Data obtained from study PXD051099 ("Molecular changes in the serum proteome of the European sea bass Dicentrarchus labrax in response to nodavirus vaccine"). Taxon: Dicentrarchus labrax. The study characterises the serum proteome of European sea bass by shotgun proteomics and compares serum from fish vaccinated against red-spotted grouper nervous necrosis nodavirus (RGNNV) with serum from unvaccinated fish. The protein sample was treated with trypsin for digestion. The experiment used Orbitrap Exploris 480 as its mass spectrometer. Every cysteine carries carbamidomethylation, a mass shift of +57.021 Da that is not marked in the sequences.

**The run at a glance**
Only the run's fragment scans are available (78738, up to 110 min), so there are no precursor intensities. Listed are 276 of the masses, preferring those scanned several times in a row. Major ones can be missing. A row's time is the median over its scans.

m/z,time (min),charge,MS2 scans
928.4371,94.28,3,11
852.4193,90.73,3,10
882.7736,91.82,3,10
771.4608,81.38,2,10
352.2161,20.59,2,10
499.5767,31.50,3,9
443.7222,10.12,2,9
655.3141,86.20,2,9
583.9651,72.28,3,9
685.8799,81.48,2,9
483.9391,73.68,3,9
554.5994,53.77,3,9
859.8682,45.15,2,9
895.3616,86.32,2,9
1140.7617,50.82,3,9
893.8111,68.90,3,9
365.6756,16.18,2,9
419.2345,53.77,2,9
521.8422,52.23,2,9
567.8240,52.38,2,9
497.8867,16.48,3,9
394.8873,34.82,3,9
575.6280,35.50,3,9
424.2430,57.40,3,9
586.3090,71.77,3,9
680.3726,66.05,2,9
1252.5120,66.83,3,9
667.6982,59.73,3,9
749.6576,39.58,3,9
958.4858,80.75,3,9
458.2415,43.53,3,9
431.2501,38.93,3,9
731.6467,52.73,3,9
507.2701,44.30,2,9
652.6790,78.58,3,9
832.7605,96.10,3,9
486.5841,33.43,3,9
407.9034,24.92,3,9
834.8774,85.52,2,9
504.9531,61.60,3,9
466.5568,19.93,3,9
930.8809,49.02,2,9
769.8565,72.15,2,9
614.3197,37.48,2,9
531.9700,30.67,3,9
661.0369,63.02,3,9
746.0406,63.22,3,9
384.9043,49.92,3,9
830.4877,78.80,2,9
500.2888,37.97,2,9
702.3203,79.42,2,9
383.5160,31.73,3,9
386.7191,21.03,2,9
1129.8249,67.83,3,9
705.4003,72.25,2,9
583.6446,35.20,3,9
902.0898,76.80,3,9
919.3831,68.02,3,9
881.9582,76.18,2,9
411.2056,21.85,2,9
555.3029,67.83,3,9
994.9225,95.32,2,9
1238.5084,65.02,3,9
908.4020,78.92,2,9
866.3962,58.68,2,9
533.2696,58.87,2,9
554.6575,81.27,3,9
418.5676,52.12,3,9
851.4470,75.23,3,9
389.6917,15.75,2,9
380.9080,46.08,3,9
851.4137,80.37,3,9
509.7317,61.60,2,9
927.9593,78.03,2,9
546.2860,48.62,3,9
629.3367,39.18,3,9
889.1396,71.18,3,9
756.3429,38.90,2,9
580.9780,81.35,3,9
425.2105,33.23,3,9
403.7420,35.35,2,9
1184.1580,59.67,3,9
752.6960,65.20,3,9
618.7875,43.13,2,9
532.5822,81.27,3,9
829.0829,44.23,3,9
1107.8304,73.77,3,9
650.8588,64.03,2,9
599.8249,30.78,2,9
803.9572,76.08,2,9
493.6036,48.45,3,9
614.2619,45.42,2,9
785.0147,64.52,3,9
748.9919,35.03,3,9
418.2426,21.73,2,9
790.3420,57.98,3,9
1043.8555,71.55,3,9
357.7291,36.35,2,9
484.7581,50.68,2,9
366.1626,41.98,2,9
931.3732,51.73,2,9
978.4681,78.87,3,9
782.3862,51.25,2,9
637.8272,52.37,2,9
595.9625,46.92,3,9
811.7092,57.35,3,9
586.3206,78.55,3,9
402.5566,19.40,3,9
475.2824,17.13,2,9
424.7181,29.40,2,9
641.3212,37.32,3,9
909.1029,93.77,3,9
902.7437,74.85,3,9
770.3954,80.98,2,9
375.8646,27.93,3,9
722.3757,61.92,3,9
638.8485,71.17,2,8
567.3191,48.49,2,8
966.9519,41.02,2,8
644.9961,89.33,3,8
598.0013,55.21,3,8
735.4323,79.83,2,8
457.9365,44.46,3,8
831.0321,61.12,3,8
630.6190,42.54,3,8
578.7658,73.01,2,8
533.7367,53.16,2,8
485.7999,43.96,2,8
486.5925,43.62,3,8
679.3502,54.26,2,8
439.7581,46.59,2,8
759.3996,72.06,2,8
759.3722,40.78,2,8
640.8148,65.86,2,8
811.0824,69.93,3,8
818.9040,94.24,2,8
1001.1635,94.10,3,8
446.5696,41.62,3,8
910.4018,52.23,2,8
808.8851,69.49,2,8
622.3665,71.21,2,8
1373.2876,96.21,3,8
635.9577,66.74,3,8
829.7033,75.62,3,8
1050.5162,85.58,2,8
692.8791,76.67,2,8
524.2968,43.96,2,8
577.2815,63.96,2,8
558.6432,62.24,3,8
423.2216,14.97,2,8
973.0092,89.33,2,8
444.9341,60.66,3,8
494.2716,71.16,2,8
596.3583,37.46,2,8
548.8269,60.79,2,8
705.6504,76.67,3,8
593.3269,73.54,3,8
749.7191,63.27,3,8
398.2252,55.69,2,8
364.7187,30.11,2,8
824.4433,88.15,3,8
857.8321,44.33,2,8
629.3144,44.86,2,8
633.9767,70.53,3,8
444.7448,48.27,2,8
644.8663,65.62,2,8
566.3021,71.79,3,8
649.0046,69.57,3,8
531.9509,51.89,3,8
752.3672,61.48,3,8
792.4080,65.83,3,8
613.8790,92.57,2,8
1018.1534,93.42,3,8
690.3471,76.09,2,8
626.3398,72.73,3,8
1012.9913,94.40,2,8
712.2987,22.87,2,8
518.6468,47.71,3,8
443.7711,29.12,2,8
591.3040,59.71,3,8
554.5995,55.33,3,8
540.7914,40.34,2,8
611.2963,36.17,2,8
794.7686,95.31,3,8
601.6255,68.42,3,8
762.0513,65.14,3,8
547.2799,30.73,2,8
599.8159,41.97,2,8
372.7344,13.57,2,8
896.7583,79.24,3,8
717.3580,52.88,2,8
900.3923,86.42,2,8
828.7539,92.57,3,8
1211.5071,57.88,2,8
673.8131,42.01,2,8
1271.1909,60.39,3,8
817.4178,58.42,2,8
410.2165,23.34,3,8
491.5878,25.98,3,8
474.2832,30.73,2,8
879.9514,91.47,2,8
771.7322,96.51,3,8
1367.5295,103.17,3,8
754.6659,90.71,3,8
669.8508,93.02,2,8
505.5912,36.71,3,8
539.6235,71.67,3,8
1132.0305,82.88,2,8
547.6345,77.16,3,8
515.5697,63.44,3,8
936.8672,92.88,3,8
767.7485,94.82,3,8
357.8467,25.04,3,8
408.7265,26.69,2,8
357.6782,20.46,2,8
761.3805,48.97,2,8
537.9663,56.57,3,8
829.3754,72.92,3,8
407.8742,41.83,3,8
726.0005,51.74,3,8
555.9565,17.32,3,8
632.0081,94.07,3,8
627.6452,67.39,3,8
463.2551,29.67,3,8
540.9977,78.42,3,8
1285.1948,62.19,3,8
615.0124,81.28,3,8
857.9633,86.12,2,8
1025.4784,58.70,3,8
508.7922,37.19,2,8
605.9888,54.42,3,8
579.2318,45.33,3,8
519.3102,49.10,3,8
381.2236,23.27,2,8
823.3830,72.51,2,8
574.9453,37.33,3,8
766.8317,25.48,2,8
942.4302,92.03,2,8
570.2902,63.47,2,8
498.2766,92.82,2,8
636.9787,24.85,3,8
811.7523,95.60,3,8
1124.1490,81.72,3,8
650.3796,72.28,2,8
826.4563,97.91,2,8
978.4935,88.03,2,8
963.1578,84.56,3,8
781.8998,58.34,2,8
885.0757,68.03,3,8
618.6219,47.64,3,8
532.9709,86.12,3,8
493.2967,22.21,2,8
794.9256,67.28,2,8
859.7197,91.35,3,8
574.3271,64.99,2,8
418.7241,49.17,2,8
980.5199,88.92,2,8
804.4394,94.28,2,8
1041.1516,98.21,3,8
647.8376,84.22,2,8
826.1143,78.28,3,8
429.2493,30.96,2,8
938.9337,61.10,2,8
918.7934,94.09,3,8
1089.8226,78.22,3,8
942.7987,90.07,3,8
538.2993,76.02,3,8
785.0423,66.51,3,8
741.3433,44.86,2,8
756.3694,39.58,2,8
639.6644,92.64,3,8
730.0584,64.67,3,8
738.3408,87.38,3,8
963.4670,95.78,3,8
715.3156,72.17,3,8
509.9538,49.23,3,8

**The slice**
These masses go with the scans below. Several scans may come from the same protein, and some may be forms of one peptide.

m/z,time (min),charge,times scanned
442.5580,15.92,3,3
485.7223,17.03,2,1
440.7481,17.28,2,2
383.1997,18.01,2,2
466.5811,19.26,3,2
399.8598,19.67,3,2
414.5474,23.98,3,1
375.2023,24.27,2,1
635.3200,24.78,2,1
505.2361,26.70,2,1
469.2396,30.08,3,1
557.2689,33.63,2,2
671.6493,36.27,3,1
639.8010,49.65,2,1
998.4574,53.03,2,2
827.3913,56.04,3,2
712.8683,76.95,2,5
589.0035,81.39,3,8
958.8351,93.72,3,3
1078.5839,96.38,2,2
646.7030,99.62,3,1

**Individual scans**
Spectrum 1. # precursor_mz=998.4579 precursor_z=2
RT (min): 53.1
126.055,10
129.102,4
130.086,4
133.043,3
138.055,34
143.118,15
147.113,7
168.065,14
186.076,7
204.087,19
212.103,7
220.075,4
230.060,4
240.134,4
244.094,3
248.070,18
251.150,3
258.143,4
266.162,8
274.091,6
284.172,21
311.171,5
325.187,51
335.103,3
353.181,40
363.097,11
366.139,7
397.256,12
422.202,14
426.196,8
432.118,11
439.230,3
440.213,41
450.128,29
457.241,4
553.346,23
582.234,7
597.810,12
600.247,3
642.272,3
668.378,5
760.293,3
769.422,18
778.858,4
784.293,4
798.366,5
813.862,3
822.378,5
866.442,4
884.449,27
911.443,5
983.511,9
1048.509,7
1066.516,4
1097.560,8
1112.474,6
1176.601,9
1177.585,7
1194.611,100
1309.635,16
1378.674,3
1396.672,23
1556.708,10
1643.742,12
Annotation: 129.102 = y1-H2O | 130.086 = y1-NH3 | 133.043 = C(cam) immonium | 147.113 = y1 | 212.103 = a3 | 220.075 = internal SC-CO | 230.060 = internal SC-H2O | 240.134 = internal GIS-H2O | 248.070 = internal SC | 251.150 = internal IH | 258.143 = internal GIS | 266.162 = y2-H2O | 284.172 = y2 | 311.171 = internal PNV | 325.187 = a4 | 335.103 = internal SCS | 353.181 = b4 | 363.097 = internal CSD | 397.256 = y3 | 422.202 = b5-H2O | 426.196 = internal DPNV | 440.213 = b5 | 450.128 = internal SCSD | 553.346 = y5 | 582.234 = b6-H2O | 597.810 = y11 2+ | 600.247 = b6 | 642.272 = internal PNVDTD | 668.378 = y6 | 769.422 = y7 | 778.858 = y14 2+ | 784.293 = b8-H2O | 813.862 = y15-NH3 2+ | 822.378 = y15 2+ | 866.442 = y8-H2O | 884.449 = y8 | 983.511 = y9 | 1097.560 = y10 | 1112.474 = b11 | 1176.601 = y11-H2O | 1177.585 = y11-NH3 | 1194.611 = y11 | 1309.635 = y12 | 1378.674 = y13-H2O | 1396.672 = y13 | 1556.708 = y14 | 1643.742 = y15
Putative peptide: (pyro)-QAGISCSDPNVDTDGVIHK, probability 99%
From: Complement component c3b, tandem duplicate 1 (LOC127354096, A0A8C4GSL5)

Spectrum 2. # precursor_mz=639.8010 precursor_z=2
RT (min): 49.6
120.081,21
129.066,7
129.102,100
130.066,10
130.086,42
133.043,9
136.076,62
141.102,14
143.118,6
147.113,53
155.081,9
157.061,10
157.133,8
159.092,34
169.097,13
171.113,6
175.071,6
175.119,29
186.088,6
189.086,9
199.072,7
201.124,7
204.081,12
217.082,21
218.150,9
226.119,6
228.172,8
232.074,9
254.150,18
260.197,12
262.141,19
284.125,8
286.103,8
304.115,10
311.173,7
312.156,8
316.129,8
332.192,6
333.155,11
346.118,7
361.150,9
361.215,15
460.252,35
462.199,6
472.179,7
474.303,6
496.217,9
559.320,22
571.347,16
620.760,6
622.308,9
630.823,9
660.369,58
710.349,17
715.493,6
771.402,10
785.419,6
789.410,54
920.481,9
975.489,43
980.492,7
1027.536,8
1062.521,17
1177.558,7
Annotation: 159.092 = W immonium | 175.119 = y1 | 189.086 = a2 | 199.072 = b2-H2O | 217.082 = b2 | 286.103 = b3-H2O | 304.115 = b3 | 460.252 = y4 | 472.179 = b4-H2O | 559.320 = y5 | 660.369 = y6 | 771.402 = y7-H2O | 789.410 = y7 | 975.489 = y8 | 1062.521 = y9 | 1177.558 = y10
Putative peptide: TN(deam)SWETVGVER, probability 99%
From: Complement component c3b, tandem duplicate 1 (LOC127354096, A0A8C4GSL5)

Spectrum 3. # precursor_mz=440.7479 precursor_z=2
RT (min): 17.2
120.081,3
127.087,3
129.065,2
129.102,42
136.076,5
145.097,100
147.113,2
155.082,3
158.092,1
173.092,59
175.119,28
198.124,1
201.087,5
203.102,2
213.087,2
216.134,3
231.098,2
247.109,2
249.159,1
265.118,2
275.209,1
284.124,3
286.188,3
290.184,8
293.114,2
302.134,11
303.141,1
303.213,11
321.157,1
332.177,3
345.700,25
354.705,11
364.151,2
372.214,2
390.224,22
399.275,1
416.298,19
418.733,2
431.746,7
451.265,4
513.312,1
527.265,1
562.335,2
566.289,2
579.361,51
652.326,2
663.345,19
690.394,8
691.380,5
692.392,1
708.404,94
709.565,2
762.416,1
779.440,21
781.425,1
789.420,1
Annotation: 136.076 = Y immonium | 145.097 = a2 | 155.082 = b2-H2O | 158.092 = y1-NH3 | 173.092 = b2 | 175.119 = y1 | 201.087 = internal AE | 265.118 = internal EY-CO | 284.124 = b3-H2O | 286.188 = y2-NH3 | 290.184 = y4 2+ | 293.114 = internal EY | 302.134 = b3 | 303.213 = y2 | 345.700 = y5-H2O 2+ | 354.705 = y5 2+ | 364.151 = internal AEY | 390.224 = y6 2+ | 399.275 = y3-NH3 | 416.298 = y3 | 431.746 = precursor-H2O 2+ | 562.335 = y4-NH3 | 579.361 = y4 | 690.394 = y5-H2O | 691.380 = y5-NH3 | 708.404 = y5 | 762.416 = y6-NH3 | 779.440 = y6
Putative peptide: TAEYLKR, probability 99%
From: Complement component c3b, tandem duplicate 1 (LOC127354096, A0A8C4GSL5)

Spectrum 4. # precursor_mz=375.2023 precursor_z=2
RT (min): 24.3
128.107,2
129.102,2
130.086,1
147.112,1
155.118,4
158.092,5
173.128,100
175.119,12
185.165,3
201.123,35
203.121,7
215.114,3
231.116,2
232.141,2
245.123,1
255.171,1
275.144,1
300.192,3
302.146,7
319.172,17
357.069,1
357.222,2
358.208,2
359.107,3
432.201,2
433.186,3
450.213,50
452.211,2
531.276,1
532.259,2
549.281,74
Annotation: 158.092 = y1-NH3 | 173.128 = a2 | 175.119 = y1 | 201.123 = b2 | 203.121 = internal VM-CO | 215.114 = y2-NH3 | 231.116 = internal VM | 232.141 = y2 | 275.144 = y5 2+ | 300.192 = b3 | 302.146 = y3-NH3 | 319.172 = y3 | 432.201 = y4-H2O | 433.186 = y4-NH3 | 450.213 = y4 | 531.276 = y5-H2O | 532.259 = y5-NH3 | 549.281 = y5
Putative peptide: SLVMSGR, probability 95%
From: Complement component c3b, tandem duplicate 1 (LOC127354096, A0A8C4GSL5)

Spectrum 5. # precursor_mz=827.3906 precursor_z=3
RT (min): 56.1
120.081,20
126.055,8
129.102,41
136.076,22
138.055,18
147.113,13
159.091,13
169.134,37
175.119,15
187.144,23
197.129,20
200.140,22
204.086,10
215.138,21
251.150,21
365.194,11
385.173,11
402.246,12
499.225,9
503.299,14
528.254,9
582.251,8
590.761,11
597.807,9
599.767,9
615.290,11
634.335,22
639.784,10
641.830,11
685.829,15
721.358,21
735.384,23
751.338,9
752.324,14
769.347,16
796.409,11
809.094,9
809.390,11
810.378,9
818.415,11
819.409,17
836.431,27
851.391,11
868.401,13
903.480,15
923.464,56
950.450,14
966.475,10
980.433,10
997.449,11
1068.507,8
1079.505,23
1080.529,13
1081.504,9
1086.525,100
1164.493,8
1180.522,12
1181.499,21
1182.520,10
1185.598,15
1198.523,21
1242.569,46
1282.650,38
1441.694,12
Annotation: 120.081 = F immonium | 136.076 = Y immonium | 169.134 = internal PV-CO | 175.119 = y1 | 197.129 = internal PV | 385.173 = b7 2+ | 402.246 = y4 | 499.225 = b9 2+ | 503.299 = y5 | 590.761 = b11-H2O 2+ | 599.767 = b11 2+ | 634.335 = y6 | 639.784 = b12-NH3 2+ | 641.830 = y12 2+ | 735.384 = y7 | 769.347 = b7 | 818.415 = y8-H2O | 819.409 = y8-NH3 | 836.431 = y8 | 868.401 = b8 | 923.464 = y9 | 980.433 = b9-NH3 | 997.449 = b9 | 1068.507 = y10-H2O | 1086.525 = y10 | 1180.522 = b11-H2O | 1181.499 = b11-NH3 | 1185.598 = y11 | 1198.523 = b11 | 1282.650 = y12
Putative peptide: QQHGGNFVESNPVYSTTMTGGLR, probability 99%
From: Complement component c3b, tandem duplicate 1 (LOC127354096, A0A8C4GSL5)

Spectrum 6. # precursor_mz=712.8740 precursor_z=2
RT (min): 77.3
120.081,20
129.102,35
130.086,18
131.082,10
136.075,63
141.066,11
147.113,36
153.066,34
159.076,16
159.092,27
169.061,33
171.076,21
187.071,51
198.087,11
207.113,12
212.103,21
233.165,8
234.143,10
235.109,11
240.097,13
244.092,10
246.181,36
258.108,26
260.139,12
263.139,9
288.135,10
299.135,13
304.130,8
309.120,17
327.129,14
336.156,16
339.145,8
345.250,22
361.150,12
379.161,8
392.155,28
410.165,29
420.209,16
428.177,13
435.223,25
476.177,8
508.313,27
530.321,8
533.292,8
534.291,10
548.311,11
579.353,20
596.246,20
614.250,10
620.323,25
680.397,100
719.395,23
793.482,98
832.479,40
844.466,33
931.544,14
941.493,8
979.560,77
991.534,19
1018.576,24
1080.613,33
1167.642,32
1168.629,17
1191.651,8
Annotation: 129.102 = y1-H2O | 130.086 = y1-NH3 | 136.075 = Y immonium | 147.113 = y1 | 159.076 = a2 | 159.092 = W immonium | 169.061 = b2-H2O | 187.071 = b2 | 207.113 = internal AY-CO | 235.109 = internal AY | 240.097 = b3-H2O | 246.181 = y2 | 258.108 = b3 | 260.139 = internal TW-CO | 263.139 = internal YV | 288.135 = internal TW | 327.129 = b4-H2O | 336.156 = internal TAY | 345.250 = y3 | 428.177 = b5-H2O | 435.223 = internal TAYV | 508.313 = y4 | 579.353 = y5 | 680.397 = y6 | 793.482 = y7 | 979.560 = y8 | 1080.613 = y9 | 1167.642 = y10
Putative peptide: EGASTWITAYVVK, probability 99%
From: Complement component c3b, tandem duplicate 1 (LOC127354096, A0A8C4GSL5)
Probably mixed in: EGGYSVIVSIGESK [z=2] - 234.143 = y2 | 244.092 = b3 | 420.209 = y4 | 533.292 = y5 | 620.323 = y6 | 719.395 = y7 | 832.479 = y8 | 931.544 = y9 | 1018.576 = y10

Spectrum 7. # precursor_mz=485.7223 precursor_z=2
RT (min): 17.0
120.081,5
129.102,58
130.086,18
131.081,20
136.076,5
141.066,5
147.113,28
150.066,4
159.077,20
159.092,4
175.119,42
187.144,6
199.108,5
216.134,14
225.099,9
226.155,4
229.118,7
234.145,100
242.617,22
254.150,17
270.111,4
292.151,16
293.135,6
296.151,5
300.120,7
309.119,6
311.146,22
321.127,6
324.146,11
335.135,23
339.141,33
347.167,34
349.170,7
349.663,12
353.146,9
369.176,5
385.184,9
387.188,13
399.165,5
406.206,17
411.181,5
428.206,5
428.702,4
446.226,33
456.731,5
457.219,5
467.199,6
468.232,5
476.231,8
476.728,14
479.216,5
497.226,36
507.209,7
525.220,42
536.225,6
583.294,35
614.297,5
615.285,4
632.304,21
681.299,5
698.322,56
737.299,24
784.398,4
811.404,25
Annotation: 129.102 = y1-H2O | 130.086 = y1-NH3 | 147.113 = y1 | 159.092 = W immonium | 216.134 = y2-H2O | 234.145 = y2 | 300.120 = internal PDS | 311.146 = a4 | 321.127 = b4-H2O | 339.141 = b4 | 349.170 = y3 | 385.184 = y6 2+ | 399.165 = internal WPD | 411.181 = internal SHW | 428.702 = y7 2+ | 446.226 = y4 | 497.226 = a5 | 507.209 = b5-H2O | 525.220 = b5 | 536.225 = internal HWPD | 614.297 = y5-H2O | 632.304 = y5 | 737.299 = b7
Putative peptide: GGSHWPDSK, probability 99%
From: Complement component c3b, tandem duplicate 1 (LOC127354096, A0A8C4GSL5)
Probably mixed in: GTLDVHGDR [z=2] - 159.077 = b2 | 175.119 = y1 | 347.167 = y3 | 387.188 = b4 | 583.294 = y5 | 698.322 = y6 | 811.404 = y7

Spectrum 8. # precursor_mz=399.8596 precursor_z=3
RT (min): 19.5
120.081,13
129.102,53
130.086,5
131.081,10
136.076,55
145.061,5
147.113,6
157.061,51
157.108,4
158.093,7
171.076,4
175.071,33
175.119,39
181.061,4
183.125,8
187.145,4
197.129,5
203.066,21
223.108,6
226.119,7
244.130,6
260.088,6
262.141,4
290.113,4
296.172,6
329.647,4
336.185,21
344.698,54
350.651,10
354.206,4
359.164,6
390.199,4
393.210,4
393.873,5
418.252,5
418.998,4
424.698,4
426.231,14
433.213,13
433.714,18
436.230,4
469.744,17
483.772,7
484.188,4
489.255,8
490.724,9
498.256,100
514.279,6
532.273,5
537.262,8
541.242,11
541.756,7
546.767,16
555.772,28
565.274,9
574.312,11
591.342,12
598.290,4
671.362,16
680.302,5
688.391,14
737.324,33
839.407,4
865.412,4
Annotation: 136.076 = Y immonium | 145.061 = internal GS | 157.108 = y1-H2O | 158.093 = y1-NH3 | 175.071 = a2 | 175.119 = y1 | 203.066 = b2 | 260.088 = b3 | 296.172 = y4 2+ | 336.185 = y5-NH3 2+ | 344.698 = y5 2+ | 426.231 = y6 2+ | 469.744 = y7 2+ | 489.255 = y8-H2O 2+ | 498.256 = y8 2+ | 514.279 = internal PPYR | 546.767 = y9-H2O 2+ | 555.772 = y9 2+ | 574.312 = y4-NH3 | 591.342 = y4 | 671.362 = y5-NH3 | 688.391 = y5
Putative peptide: SDGSYPPYRR, probability 99%
From: Complement component c3b, tandem duplicate 1 (LOC127354096, A0A8C4GSL5)
Probably mixed in: LTDKGDEFNR [z=3] - 436.230 = y3 | 565.274 = y4 | 680.302 = y5 | 737.324 = y6 | 865.412 = y7

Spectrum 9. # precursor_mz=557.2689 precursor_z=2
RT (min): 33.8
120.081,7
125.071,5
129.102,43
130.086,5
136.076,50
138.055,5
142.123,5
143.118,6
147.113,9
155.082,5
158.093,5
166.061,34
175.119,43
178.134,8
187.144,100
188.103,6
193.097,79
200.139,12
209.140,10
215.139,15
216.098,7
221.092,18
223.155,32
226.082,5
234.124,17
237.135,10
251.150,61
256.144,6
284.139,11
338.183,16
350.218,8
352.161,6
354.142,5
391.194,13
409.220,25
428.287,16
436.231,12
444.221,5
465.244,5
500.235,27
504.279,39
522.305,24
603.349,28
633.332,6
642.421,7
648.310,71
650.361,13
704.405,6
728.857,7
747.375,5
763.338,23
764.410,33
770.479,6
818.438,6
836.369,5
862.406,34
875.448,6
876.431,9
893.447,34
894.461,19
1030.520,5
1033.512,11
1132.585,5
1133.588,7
Annotation: 136.076 = Y immonium | 158.093 = y1-NH3 | 175.119 = y1 | 193.097 = a2 | 221.092 = b2 | 338.183 = y2 | 409.220 = y3 | 522.305 = y4 | 633.332 = y5-NH3 | 650.361 = y5 | 747.375 = y6-NH3 | 764.410 = y6 | 875.448 = y7-H2O | 876.431 = y7-NH3 | 893.447 = y7
Putative peptide: GYENQLAYR, probability 99%
From: Complement component c3b, tandem duplicate 1 (LOC127354096, A0A8C4GSL5)

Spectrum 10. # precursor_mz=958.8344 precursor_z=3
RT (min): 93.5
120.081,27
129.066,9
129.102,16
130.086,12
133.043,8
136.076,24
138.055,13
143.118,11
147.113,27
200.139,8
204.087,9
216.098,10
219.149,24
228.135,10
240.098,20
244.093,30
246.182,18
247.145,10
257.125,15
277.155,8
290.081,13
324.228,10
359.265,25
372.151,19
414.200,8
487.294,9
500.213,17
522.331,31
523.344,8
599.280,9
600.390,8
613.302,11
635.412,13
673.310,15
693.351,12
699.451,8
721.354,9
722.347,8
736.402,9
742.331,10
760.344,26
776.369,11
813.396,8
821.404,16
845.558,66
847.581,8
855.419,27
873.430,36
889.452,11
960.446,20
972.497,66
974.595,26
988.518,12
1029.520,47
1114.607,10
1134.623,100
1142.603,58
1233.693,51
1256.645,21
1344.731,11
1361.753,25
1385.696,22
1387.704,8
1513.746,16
Annotation: 120.081 = F immonium | 129.102 = y1-H2O | 130.086 = y1-NH3 | 133.043 = C(cam) immonium | 136.076 = Y immonium | 147.113 = y1 | 200.139 = internal IN-CO | 216.098 = internal NE-CO | 219.149 = a2 | 228.135 = internal IN | 244.093 = internal NE | 246.182 = y2 | 247.145 = b2 | 257.125 = internal QQ | 277.155 = internal LY | 290.081 = internal CE | 324.228 = internal PLL | 359.265 = y3 | 372.151 = internal NEQ | 414.200 = internal GINE | 487.294 = internal PLLY | 500.213 = internal NEQQ | 522.331 = y4 | 635.412 = y5 | 673.310 = b6 | 693.351 = b13 2+ | 736.402 = y12-H2O 2+ | 742.331 = b7-H2O | 760.344 = b7 | 821.404 = b15 2+ | 845.558 = y7 | 855.419 = b8-H2O | 873.430 = b8 | 972.497 = b9 | 974.595 = y8 | 1029.520 = b10 | 1114.607 = a11 | 1134.623 = y9 | 1142.603 = b11 | 1233.693 = y10 | 1256.645 = b12 | 1344.731 = y11-NH3 | 1361.753 = y11 | 1385.696 = b13 | 1513.746 = b14
Putative peptide: VFSMAHSIVGINEQQVCEPLLYLVK, probability 99%
From: Complement component c3b, tandem duplicate 1 (LOC127354096, A0A8C4GSL5)

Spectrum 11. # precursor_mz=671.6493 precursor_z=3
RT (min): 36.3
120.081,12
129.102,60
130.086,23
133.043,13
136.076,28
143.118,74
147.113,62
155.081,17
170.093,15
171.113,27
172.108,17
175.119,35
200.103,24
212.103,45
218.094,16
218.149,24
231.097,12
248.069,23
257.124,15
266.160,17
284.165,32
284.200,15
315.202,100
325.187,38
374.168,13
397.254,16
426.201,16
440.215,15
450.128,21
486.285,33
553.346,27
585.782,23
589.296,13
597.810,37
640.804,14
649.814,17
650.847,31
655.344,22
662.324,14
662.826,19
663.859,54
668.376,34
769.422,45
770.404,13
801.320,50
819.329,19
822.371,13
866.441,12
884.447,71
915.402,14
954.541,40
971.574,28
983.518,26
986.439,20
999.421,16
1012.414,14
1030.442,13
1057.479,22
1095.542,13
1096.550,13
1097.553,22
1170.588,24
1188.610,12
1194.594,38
Against scan 1, the neutral mass is about 17.02 Da heavier. The peaks in common include that scan's y5, y6, y7, y8, y9, y10, y11 2+ and y15 2+.
Annotation: 129.102 = y1-H2O | 130.086 = y1-NH3 | 133.043 = C(cam) immonium | 147.113 = y1 | 172.108 = a2 | 200.103 = b2 | 257.124 = b3 | 266.160 = y2-H2O | 397.254 = y3 | 426.201 = internal DPNV | 440.215 = b5-NH3 | 450.128 = internal SCSD | 553.346 = y5 | 589.296 = y11-NH3 2+ | 597.810 = y11 2+ | 668.376 = y6 | 769.422 = y7 | 801.320 = b8-H2O | 819.329 = b8 | 822.371 = y15 2+ | 866.441 = y8-H2O | 884.447 = y8 | 983.518 = y9 | 1012.414 = b10-H2O | 1097.553 = y10
Putative peptide: QAGISCSDPNVDTDGVIHK, probability 99%
From: Complement component c3b, tandem duplicate 1 (LOC127354096, A0A8C4GSL5)

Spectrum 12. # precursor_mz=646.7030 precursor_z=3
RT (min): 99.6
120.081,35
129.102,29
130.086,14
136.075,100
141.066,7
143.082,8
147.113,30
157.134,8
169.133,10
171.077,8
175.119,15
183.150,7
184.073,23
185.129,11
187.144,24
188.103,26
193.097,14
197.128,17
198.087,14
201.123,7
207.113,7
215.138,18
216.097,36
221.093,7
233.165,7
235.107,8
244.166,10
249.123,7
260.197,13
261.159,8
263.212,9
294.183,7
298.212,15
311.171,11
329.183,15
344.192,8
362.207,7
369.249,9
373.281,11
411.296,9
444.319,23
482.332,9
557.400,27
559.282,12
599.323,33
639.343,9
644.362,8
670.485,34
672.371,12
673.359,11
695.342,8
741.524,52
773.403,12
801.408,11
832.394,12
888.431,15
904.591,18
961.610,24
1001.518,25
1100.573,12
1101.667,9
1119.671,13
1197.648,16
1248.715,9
Annotation: 120.081 = F immonium | 129.102 = y1-H2O | 130.086 = y1-NH3 | 136.075 = Y immonium | 147.113 = y1 | 157.134 = internal AL-CO | 185.129 = internal AL | 187.144 = y3 2+ | 188.103 = a2 | 193.097 = internal GY-CO | 197.128 = internal TL-H2O | 198.087 = b2-H2O | 207.113 = internal YA-CO | 215.138 = internal TL | 216.097 = b2 | 221.093 = internal GY | 233.165 = internal LF-CO | 235.107 = internal YA | 249.123 = internal FT | 260.197 = y2 | 261.159 = internal LF | 298.212 = internal ALL | 311.171 = b3-H2O | 329.183 = b3 | 362.207 = internal TLF | 369.249 = internal ALLA | 373.281 = y3 | 411.296 = internal LLAL | 444.319 = y4 | 557.400 = y5 | 559.282 = b5-H2O | 670.485 = y6 | 672.371 = b6-H2O | 673.359 = b6-NH3 | 741.524 = y7 | 801.408 = b7-H2O | 904.591 = y8 | 961.610 = y9 | 1101.667 = y11-H2O | 1119.671 = y11 | 1248.715 = y12
Putative peptide: NTLFTLEGTGYALLALIK, probability 99%
From: Complement component c3b, tandem duplicate 1 (LOC127354096, A0A8C4GSL5)

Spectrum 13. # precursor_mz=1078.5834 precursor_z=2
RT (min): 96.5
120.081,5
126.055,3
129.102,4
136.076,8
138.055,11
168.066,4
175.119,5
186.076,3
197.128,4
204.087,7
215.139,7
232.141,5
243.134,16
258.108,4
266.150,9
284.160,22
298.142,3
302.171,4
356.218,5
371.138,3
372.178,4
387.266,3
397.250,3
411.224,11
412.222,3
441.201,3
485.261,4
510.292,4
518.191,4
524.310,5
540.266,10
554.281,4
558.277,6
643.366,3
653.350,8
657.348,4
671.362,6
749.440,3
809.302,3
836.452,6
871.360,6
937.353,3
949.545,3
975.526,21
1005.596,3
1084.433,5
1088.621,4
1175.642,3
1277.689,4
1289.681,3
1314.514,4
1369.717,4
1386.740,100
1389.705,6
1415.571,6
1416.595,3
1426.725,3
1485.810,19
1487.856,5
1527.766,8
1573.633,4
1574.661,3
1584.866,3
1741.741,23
Annotation: 120.081 = F immonium | 175.119 = y1 | 197.128 = internal VP | 215.139 = a2 | 243.134 = b2 | 356.218 = b3 | 372.178 = internal ELE | 412.222 = internal PNSL | 485.261 = b4 | 554.281 = b5-H2O | 643.366 = a6 | 653.350 = b6-H2O | 671.362 = b6 | 836.452 = y15 2+ | 975.526 = y8 | 1088.621 = y9 | 1175.642 = y10 | 1289.681 = y11 | 1369.717 = y12-NH3 | 1386.740 = y12 | 1485.810 = y13 | 1584.866 = y14
Putative peptide: IELESVVPNSLPETFINVR, probability 99%
From: Complement component c3b, tandem duplicate 1 (LOC127354096, A0A8C4GSL5)

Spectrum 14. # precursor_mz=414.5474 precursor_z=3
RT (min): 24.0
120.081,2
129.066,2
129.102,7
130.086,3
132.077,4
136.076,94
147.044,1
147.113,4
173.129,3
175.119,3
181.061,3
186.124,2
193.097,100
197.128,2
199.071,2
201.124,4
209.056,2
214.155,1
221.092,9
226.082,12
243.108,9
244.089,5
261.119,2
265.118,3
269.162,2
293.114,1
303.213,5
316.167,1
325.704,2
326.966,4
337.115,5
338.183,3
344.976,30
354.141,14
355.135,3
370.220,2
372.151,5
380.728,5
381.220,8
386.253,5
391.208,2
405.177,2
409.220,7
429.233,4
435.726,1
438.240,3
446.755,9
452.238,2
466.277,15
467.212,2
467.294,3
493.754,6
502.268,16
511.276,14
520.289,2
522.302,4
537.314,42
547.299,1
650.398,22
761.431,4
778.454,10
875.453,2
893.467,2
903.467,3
Against scan 9, the neutral mass is about 128.10 Da heavier. Recurring here: that scan's b2. Moved by the same mass: scan 9's y1 to 303.213 (y2 here), y2 to 466.277 (y3 here), y3 to 537.314 (y4 here), y4 to 650.398 (y5 here), y5 to 778.454 (y6 here).
Annotation: 129.102 = y1-H2O | 130.086 = y1-NH3 | 136.076 = Y immonium | 147.113 = y1 | 193.097 = a2 | 221.092 = b2 | 243.108 = internal NQ | 265.118 = internal YE-CO | 269.162 = y4 2+ | 293.114 = internal YE | 303.213 = y2 | 325.704 = y5 2+ | 354.141 = internal ENQ-H2O | 372.151 = internal ENQ | 381.220 = y6-NH3 2+ | 391.208 = internal AYR | 438.240 = y7-NH3 2+ | 446.755 = y7 2+ | 466.277 = y3 | 502.268 = y8-H2O 2+ | 511.276 = y8 2+ | 520.289 = y4-NH3 | 537.314 = y4 | 650.398 = y5 | 761.431 = y6-NH3 | 778.454 = y6
Putative peptide: GYENQLAYRK, probability 99%
From: Complement component c3b, tandem duplicate 1 (LOC127354096, A0A8C4GSL5)

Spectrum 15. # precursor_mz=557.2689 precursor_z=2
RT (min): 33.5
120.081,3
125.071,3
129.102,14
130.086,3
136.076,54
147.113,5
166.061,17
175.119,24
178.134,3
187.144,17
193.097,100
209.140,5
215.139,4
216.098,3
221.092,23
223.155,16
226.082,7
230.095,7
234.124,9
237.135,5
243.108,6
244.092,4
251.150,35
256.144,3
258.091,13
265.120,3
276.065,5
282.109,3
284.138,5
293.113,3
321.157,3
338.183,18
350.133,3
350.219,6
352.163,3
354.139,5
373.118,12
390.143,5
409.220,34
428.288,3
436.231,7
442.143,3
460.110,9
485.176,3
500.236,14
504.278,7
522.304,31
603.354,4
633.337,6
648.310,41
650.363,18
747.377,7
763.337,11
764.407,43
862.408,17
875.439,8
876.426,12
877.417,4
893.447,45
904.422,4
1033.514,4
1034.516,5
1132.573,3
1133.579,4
The same precursor as scan 9 and at about the same time. Shared peaks include that scan's b2, y1, y2, y3, y4, y5, y6 and y7.
Annotation: 136.076 = Y immonium | 175.119 = y1 | 193.097 = a2 | 216.098 = internal EN-CO | 221.092 = b2 | 226.082 = internal EN-H2O | 243.108 = internal NQ | 244.092 = internal EN | 265.120 = internal YE-CO | 293.113 = internal YE | 321.157 = y2-NH3 | 338.183 = y2 | 350.133 = b3 | 409.220 = y3 | 522.304 = y4 | 633.337 = y5-NH3 | 650.363 = y5 | 747.377 = y6-NH3 | 764.407 = y6 | 875.439 = y7-H2O | 876.426 = y7-NH3 | 893.447 = y7
Putative peptide: GYENQLAYR, probability 99%
From: Complement component c3b, tandem duplicate 1 (LOC127354096, A0A8C4GSL5)

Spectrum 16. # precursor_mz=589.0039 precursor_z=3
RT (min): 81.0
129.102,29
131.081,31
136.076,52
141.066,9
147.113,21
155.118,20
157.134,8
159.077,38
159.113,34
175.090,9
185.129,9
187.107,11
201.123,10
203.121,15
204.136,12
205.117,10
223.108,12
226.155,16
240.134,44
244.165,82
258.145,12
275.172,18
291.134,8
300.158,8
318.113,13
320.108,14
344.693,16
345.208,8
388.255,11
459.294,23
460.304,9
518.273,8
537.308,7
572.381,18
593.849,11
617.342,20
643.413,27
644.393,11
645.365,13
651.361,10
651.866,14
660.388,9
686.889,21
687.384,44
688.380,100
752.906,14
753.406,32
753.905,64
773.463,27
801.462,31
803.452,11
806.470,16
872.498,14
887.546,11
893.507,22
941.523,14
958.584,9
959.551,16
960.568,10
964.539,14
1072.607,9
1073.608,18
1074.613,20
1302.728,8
Annotation: 129.102 = y1-H2O | 136.076 = Y immonium | 147.113 = y1 | 187.107 = y2-NH3 | 204.136 = y2 | 258.145 = y3-NH3 | 275.172 = y3 | 344.693 = b6 2+ | 388.255 = y4 | 459.294 = y5 | 518.273 = b4 | 572.381 = y6 | 617.342 = b5 | 643.413 = y7 | 645.365 = internal PYTVAI | 660.388 = a6 | 688.380 = b6 | 773.463 = a7 | 801.462 = b7 | 806.470 = y8 | 872.498 = b8 | 893.507 = y9 | 941.523 = b9-H2O | 964.539 = y10
Putative peptide: RPYTVAIASYALALAGK, probability 99%
From: Complement component c3b, tandem duplicate 1 (LOC127354096, A0A8C4GSL5)

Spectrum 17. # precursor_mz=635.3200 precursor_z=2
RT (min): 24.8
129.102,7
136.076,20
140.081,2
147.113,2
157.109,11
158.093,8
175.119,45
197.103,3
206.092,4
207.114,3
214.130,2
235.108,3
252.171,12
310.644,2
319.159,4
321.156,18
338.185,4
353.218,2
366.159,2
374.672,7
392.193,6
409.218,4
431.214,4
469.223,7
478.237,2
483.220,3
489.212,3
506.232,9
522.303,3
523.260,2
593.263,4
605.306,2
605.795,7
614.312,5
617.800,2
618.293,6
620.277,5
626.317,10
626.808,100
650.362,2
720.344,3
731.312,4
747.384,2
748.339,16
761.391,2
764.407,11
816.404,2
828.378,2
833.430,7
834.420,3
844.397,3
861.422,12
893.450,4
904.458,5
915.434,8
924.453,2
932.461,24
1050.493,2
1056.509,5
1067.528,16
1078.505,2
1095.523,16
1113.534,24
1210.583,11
Compared with scan 9, this peptide measures about 156.10 Da heavier. Recurring here: that scan's y1, y2, y3, y4, y5, y6 and y7.
Annotation: 136.076 = Y immonium | 157.109 = y1-H2O | 158.093 = y1-NH3 | 175.119 = y1 | 197.103 = b2-NH3 | 207.114 = internal AY-CO | 214.130 = b2 | 235.108 = internal AY | 310.644 = b5 2+ | 321.156 = y2-NH3 | 338.185 = y2 | 366.159 = b6-NH3 2+ | 374.672 = b6 2+ | 392.193 = y3-NH3 | 409.218 = y3 | 431.214 = b7 2+ | 489.212 = b4-NH3 | 506.232 = b4 | 522.303 = y4 | 620.277 = b5 | 626.317 = precursor-H2O 2+ | 626.808 = precursor-NH3 2+ | 650.362 = y5 | 720.344 = a6 | 731.312 = b6-NH3 | 747.384 = y6-NH3 | 748.339 = b6 | 764.407 = y6 | 833.430 = a7 | 844.397 = b7-NH3 | 861.422 = b7 | 893.450 = y7 | 904.458 = a8 | 915.434 = b8-NH3 | 932.461 = b8 | 1056.509 = y8 | 1067.528 = a9 | 1078.505 = b9-NH3 | 1095.523 = b9 | 1113.534 = y9
Putative peptide: RGYENQLAYR, probability 99%
From: Complement component c3b, tandem duplicate 1 (LOC127354096, A0A8C4GSL5)

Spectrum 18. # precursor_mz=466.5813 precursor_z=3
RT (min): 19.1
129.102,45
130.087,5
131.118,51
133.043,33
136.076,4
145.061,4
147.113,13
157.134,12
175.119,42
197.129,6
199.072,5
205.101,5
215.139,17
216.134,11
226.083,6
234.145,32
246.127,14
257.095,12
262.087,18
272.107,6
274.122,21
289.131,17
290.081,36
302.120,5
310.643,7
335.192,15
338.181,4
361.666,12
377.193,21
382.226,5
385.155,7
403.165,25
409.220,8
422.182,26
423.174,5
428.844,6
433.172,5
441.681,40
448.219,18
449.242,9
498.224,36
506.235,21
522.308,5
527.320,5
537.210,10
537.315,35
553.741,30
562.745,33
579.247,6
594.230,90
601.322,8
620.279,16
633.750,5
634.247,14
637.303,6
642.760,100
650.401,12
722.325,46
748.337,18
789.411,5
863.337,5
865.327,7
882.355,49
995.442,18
Relative to scan 17, the neutral mass is about 128.10 Da heavier. Recurring here: scan 17's b4, b5, b5 2+ and b6. Moved by the same mass: scan 17's y3 to 537.315 (y4 here), y4 to 650.401 (y5 here).
Annotation: 129.102 = y1-H2O | 130.087 = y1-NH3 | 136.076 = Y immonium | 147.113 = y1 | 310.643 = b5 2+ | 377.193 = b3 | 506.235 = b4 | 537.315 = y4 | 620.279 = b5 | 650.401 = y5 | 748.337 = b6
Putative peptide: RGYENQLAYRK, probability 90%
From: Complement component c3b, tandem duplicate 1 (LOC127354096, A0A8C4GSL5)
Probably mixed in: LCELCKGDCSR [z=3] - 175.119 = y1 | 274.122 = b2 | 403.165 = b3 | 422.182 = y3 | 537.210 = y4 | 594.230 = y5 | 722.325 = y6 | 882.355 = y7 | 995.442 = y8

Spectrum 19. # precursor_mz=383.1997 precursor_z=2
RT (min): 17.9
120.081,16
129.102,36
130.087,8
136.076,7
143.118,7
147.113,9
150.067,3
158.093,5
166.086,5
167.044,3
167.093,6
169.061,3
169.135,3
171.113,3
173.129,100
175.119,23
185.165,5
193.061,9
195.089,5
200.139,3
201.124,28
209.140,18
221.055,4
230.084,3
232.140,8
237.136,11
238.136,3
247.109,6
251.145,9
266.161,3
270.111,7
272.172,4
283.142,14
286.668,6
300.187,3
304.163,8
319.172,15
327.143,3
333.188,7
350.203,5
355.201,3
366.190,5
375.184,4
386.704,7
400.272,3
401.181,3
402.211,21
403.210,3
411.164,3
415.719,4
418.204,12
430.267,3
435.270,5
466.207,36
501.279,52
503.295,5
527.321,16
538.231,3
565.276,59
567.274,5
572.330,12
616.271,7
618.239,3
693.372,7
Compared with scan 4, the neutral mass is about 15.99 Da heavier. The peaks in common include scan 4's b2, y1, y2 and y3. Shifted by that mass, divided by the ion's charge: scan 4's y4 to 466.207, y5 to 565.276, y5 2+ to 283.142.
Annotation: 158.093 = y1-NH3 | 173.129 = a2 | 175.119 = y1 | 201.124 = b2 | 232.140 = y2 | 247.109 = internal VM(ox) | 283.142 = y5 2+ | 319.172 = y3 | 402.211 = y4-CH4SO | 466.207 = y4 | 501.279 = y5-CH4SO | 565.276 = y5
Putative peptide: SLVM(ox)SGR, probability 99%
From: Complement component c3b, tandem duplicate 1 (LOC127354096, A0A8C4GSL5)

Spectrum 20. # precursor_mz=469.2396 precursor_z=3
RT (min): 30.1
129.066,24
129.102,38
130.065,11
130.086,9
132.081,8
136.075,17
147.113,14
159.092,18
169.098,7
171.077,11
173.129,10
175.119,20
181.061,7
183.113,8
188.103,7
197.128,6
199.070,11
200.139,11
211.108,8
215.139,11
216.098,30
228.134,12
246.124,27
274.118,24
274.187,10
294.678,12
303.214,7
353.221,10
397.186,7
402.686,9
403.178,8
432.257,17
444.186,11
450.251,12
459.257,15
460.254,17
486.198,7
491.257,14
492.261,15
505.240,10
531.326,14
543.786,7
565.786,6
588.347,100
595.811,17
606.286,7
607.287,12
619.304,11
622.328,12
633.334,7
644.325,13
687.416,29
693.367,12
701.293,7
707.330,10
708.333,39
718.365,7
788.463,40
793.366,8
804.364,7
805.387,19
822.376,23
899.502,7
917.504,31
Annotation: 129.102 = y1-H2O | 130.086 = y1-NH3 | 147.113 = y1 | 159.092 = W immonium | 188.103 = a2 | 199.070 = b2-NH3 | 216.098 = b2 | 246.124 = internal SW-CO | 274.118 = internal SW | 294.678 = y5 2+ | 303.214 = y2 | 432.257 = y3 | 450.251 = y8-H2O 2+ | 459.257 = y8 2+ | 531.326 = y4 | 543.786 = y9-NH3 2+ | 588.347 = y5 | 595.811 = y10 2+ | 644.325 = y11-NH3 2+ | 687.416 = y6 | 701.293 = b6-H2O | 788.463 = y7 | 899.502 = y8-H2O | 917.504 = y8
Putative peptide: TNSWETVGVERK, probability 99%
From: Complement component c3b, tandem duplicate 1 (LOC127354096, A0A8C4GSL5)

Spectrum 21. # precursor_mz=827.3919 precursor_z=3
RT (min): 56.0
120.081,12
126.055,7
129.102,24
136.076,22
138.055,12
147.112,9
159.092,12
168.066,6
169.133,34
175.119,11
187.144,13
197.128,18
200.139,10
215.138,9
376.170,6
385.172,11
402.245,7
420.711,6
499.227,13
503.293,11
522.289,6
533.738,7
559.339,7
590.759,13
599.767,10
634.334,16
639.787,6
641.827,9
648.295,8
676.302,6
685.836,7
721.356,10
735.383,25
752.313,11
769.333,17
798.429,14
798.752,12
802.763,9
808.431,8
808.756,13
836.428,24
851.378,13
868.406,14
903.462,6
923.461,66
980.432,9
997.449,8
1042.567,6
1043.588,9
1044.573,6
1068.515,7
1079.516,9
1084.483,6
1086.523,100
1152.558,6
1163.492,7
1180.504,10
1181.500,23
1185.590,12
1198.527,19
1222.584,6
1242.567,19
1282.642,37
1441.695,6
The same precursor as scan 5 and at about the same time. Recurring here: that scan's y6, y7, y8, y9, y10, y11, y12 and y12 2+.
Annotation: 120.081 = F immonium | 136.076 = Y immonium | 169.133 = internal PV-CO | 175.119 = y1 | 197.128 = internal PV | 376.170 = b3-H2O | 385.172 = b7 2+ | 402.245 = y4 | 499.227 = b9 2+ | 503.293 = y5 | 533.738 = b10-H2O 2+ | 590.759 = b11-H2O 2+ | 599.767 = b11 2+ | 634.334 = y6 | 641.827 = y12 2+ | 648.295 = b12 2+ | 735.383 = y7 | 752.313 = b7-NH3 | 769.333 = b7 | 836.428 = y8 | 851.378 = b8-NH3 | 868.406 = b8 | 923.461 = y9 | 980.432 = b9-NH3 | 997.449 = b9 | 1068.515 = y10-H2O | 1084.483 = b10 | 1086.523 = y10 | 1180.504 = b11-H2O | 1181.500 = b11-NH3 | 1185.590 = y11 | 1198.527 = b11 | 1282.642 = y12
Putative peptide: QQHGGNFVESNPVYSTTMTGGLR, probability 99%
From: Complement component c3b, tandem duplicate 1 (LOC127354096, A0A8C4GSL5)

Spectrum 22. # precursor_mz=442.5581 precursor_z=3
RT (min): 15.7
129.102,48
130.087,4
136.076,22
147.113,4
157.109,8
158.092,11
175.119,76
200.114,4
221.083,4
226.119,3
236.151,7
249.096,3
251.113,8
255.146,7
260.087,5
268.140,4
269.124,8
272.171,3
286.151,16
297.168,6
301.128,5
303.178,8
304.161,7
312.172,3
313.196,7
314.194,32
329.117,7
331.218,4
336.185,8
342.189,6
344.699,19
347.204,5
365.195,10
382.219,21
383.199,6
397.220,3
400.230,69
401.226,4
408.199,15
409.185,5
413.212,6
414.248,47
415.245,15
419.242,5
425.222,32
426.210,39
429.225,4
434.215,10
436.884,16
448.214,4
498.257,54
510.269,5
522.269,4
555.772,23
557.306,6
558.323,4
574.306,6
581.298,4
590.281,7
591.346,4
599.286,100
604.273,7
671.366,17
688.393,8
Compared with scan 8, the neutral mass is about 128.10 Da heavier. Recurring here: that scan's y1, y5, y5 2+, y8 2+ and y9 2+.
Annotation: 136.076 = Y immonium | 157.109 = y1-H2O | 158.092 = y1-NH3 | 175.119 = y1 | 260.087 = internal SDG | 314.194 = y2-NH3 | 331.218 = y2 | 336.185 = y5-NH3 2+ | 344.699 = y5 2+ | 436.884 = precursor-NH3 3+ | 498.257 = y8 2+ | 555.772 = y9 2+ | 574.306 = y4-NH3 | 590.281 = y10-H2O 2+ | 599.286 = y10 2+ | 671.366 = y5-NH3 | 688.393 = y5
Putative peptide: KSDGSYPPYRR, probability 99%
From: Complement component c3b, tandem duplicate 1 (LOC127354096, A0A8C4GSL5)

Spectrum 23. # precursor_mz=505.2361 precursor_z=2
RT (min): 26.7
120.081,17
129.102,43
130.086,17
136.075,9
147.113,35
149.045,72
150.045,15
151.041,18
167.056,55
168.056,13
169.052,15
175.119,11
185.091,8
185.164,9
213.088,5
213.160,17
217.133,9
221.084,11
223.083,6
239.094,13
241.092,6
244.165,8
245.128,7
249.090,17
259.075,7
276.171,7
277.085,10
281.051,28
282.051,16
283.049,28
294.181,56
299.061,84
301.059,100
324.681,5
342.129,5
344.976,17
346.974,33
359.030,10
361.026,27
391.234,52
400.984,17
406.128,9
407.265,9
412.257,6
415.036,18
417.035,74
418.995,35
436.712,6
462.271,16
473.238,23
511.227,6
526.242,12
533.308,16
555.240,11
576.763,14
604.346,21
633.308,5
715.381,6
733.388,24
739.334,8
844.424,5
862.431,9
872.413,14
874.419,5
Annotation: 120.081 = F immonium | 129.102 = y1-H2O | 130.086 = y1-NH3 | 147.113 = y1 | 213.088 = b2-CH4SO | 249.090 = a2 | 259.075 = b2-H2O | 276.171 = y2-H2O | 277.085 = b2 | 294.181 = y2 | 342.129 = b3-CH4SO | 391.234 = y3 | 406.128 = b3 | 462.271 = y4 | 473.238 = precursor-CH4SO 2+ | 533.308 = y5 | 555.240 = b6-CH4SO | 604.346 = y6 | 715.381 = y7-H2O | 733.388 = y7 | 844.424 = y8-H2O | 862.431 = y8
Putative peptide: M(ox)EEAAAPFK, probability 99%
From: Complement component c3b, tandem duplicate 1 (LOC127354096, A0A8C4GSL5)

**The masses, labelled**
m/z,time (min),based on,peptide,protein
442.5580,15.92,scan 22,KSDGSYPPYRR,"Complement component c3b, tandem duplicate 1 (A0A8C4GSL5)"
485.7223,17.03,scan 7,GGSHWPDSK,"Complement component c3b, tandem duplicate 1 (A0A8C4GSL5)"
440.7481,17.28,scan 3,TAEYLKR,"Complement component c3b, tandem duplicate 1 (A0A8C4GSL5)"
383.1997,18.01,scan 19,SLVM(ox)SGR,"Complement component c3b, tandem duplicate 1 (A0A8C4GSL5)"
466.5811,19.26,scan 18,RGYENQLAYRK,"Complement component c3b, tandem duplicate 1 (A0A8C4GSL5)"
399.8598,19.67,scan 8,SDGSYPPYRR,"Complement component c3b, tandem duplicate 1 (A0A8C4GSL5)"
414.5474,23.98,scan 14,GYENQLAYRK,"Complement component c3b, tandem duplicate 1 (A0A8C4GSL5)"
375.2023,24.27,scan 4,SLVMSGR,"Complement component c3b, tandem duplicate 1 (A0A8C4GSL5)"
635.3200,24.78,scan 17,RGYENQLAYR,"Complement component c3b, tandem duplicate 1 (A0A8C4GSL5)"
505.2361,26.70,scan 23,M(ox)EEAAAPFK,"Complement component c3b, tandem duplicate 1 (A0A8C4GSL5)"
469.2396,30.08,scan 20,TNSWETVGVERK,"Complement component c3b, tandem duplicate 1 (A0A8C4GSL5)"
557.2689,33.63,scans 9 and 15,GYENQLAYR,"Complement component c3b, tandem duplicate 1 (A0A8C4GSL5)"
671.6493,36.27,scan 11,QAGISCSDPNVDTDGVIHK,"Complement component c3b, tandem duplicate 1 (A0A8C4GSL5)"
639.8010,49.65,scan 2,TN(deam)SWETVGVER,"Complement component c3b, tandem duplicate 1 (A0A8C4GSL5)"
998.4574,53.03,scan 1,(pyro)-QAGISCSDPNVDTDGVIHK,"Complement component c3b, tandem duplicate 1 (A0A8C4GSL5)"
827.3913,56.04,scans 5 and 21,QQHGGNFVESNPVYSTTMTGGLR,"Complement component c3b, tandem duplicate 1 (A0A8C4GSL5)"
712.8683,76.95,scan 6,EGASTWITAYVVK,"Complement component c3b, tandem duplicate 1 (A0A8C4GSL5)"
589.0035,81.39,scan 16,RPYTVAIASYALALAGK,"Complement component c3b, tandem duplicate 1 (A0A8C4GSL5)"
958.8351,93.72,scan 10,VFSMAHSIVGINEQQVCEPLLYLVK,"Complement component c3b, tandem duplicate 1 (A0A8C4GSL5)"
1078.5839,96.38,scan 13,IELESVVPNSLPETFINVR,"Complement component c3b, tandem duplicate 1 (A0A8C4GSL5)"
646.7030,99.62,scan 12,NTLFTLEGTGYALLALIK,"Complement component c3b, tandem duplicate 1 (A0A8C4GSL5)"

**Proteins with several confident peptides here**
- Scans 1, 2, 3, 4, 5, 6, 7, 8, 9, 10, 11, 12, 13, 14, 15, 16, 17, 18, 19, 20, 21, 22 and 23: 19 peptides of Complement component c3b, tandem duplicate 1 (LOC127354096, A0A8C4GSL5). These scans cover residues 1078-1096, 1144-1155, 1164-1222, 1225-1247, 1268-1317, 1334-1360 and 1364-1372 of its 1784 residues.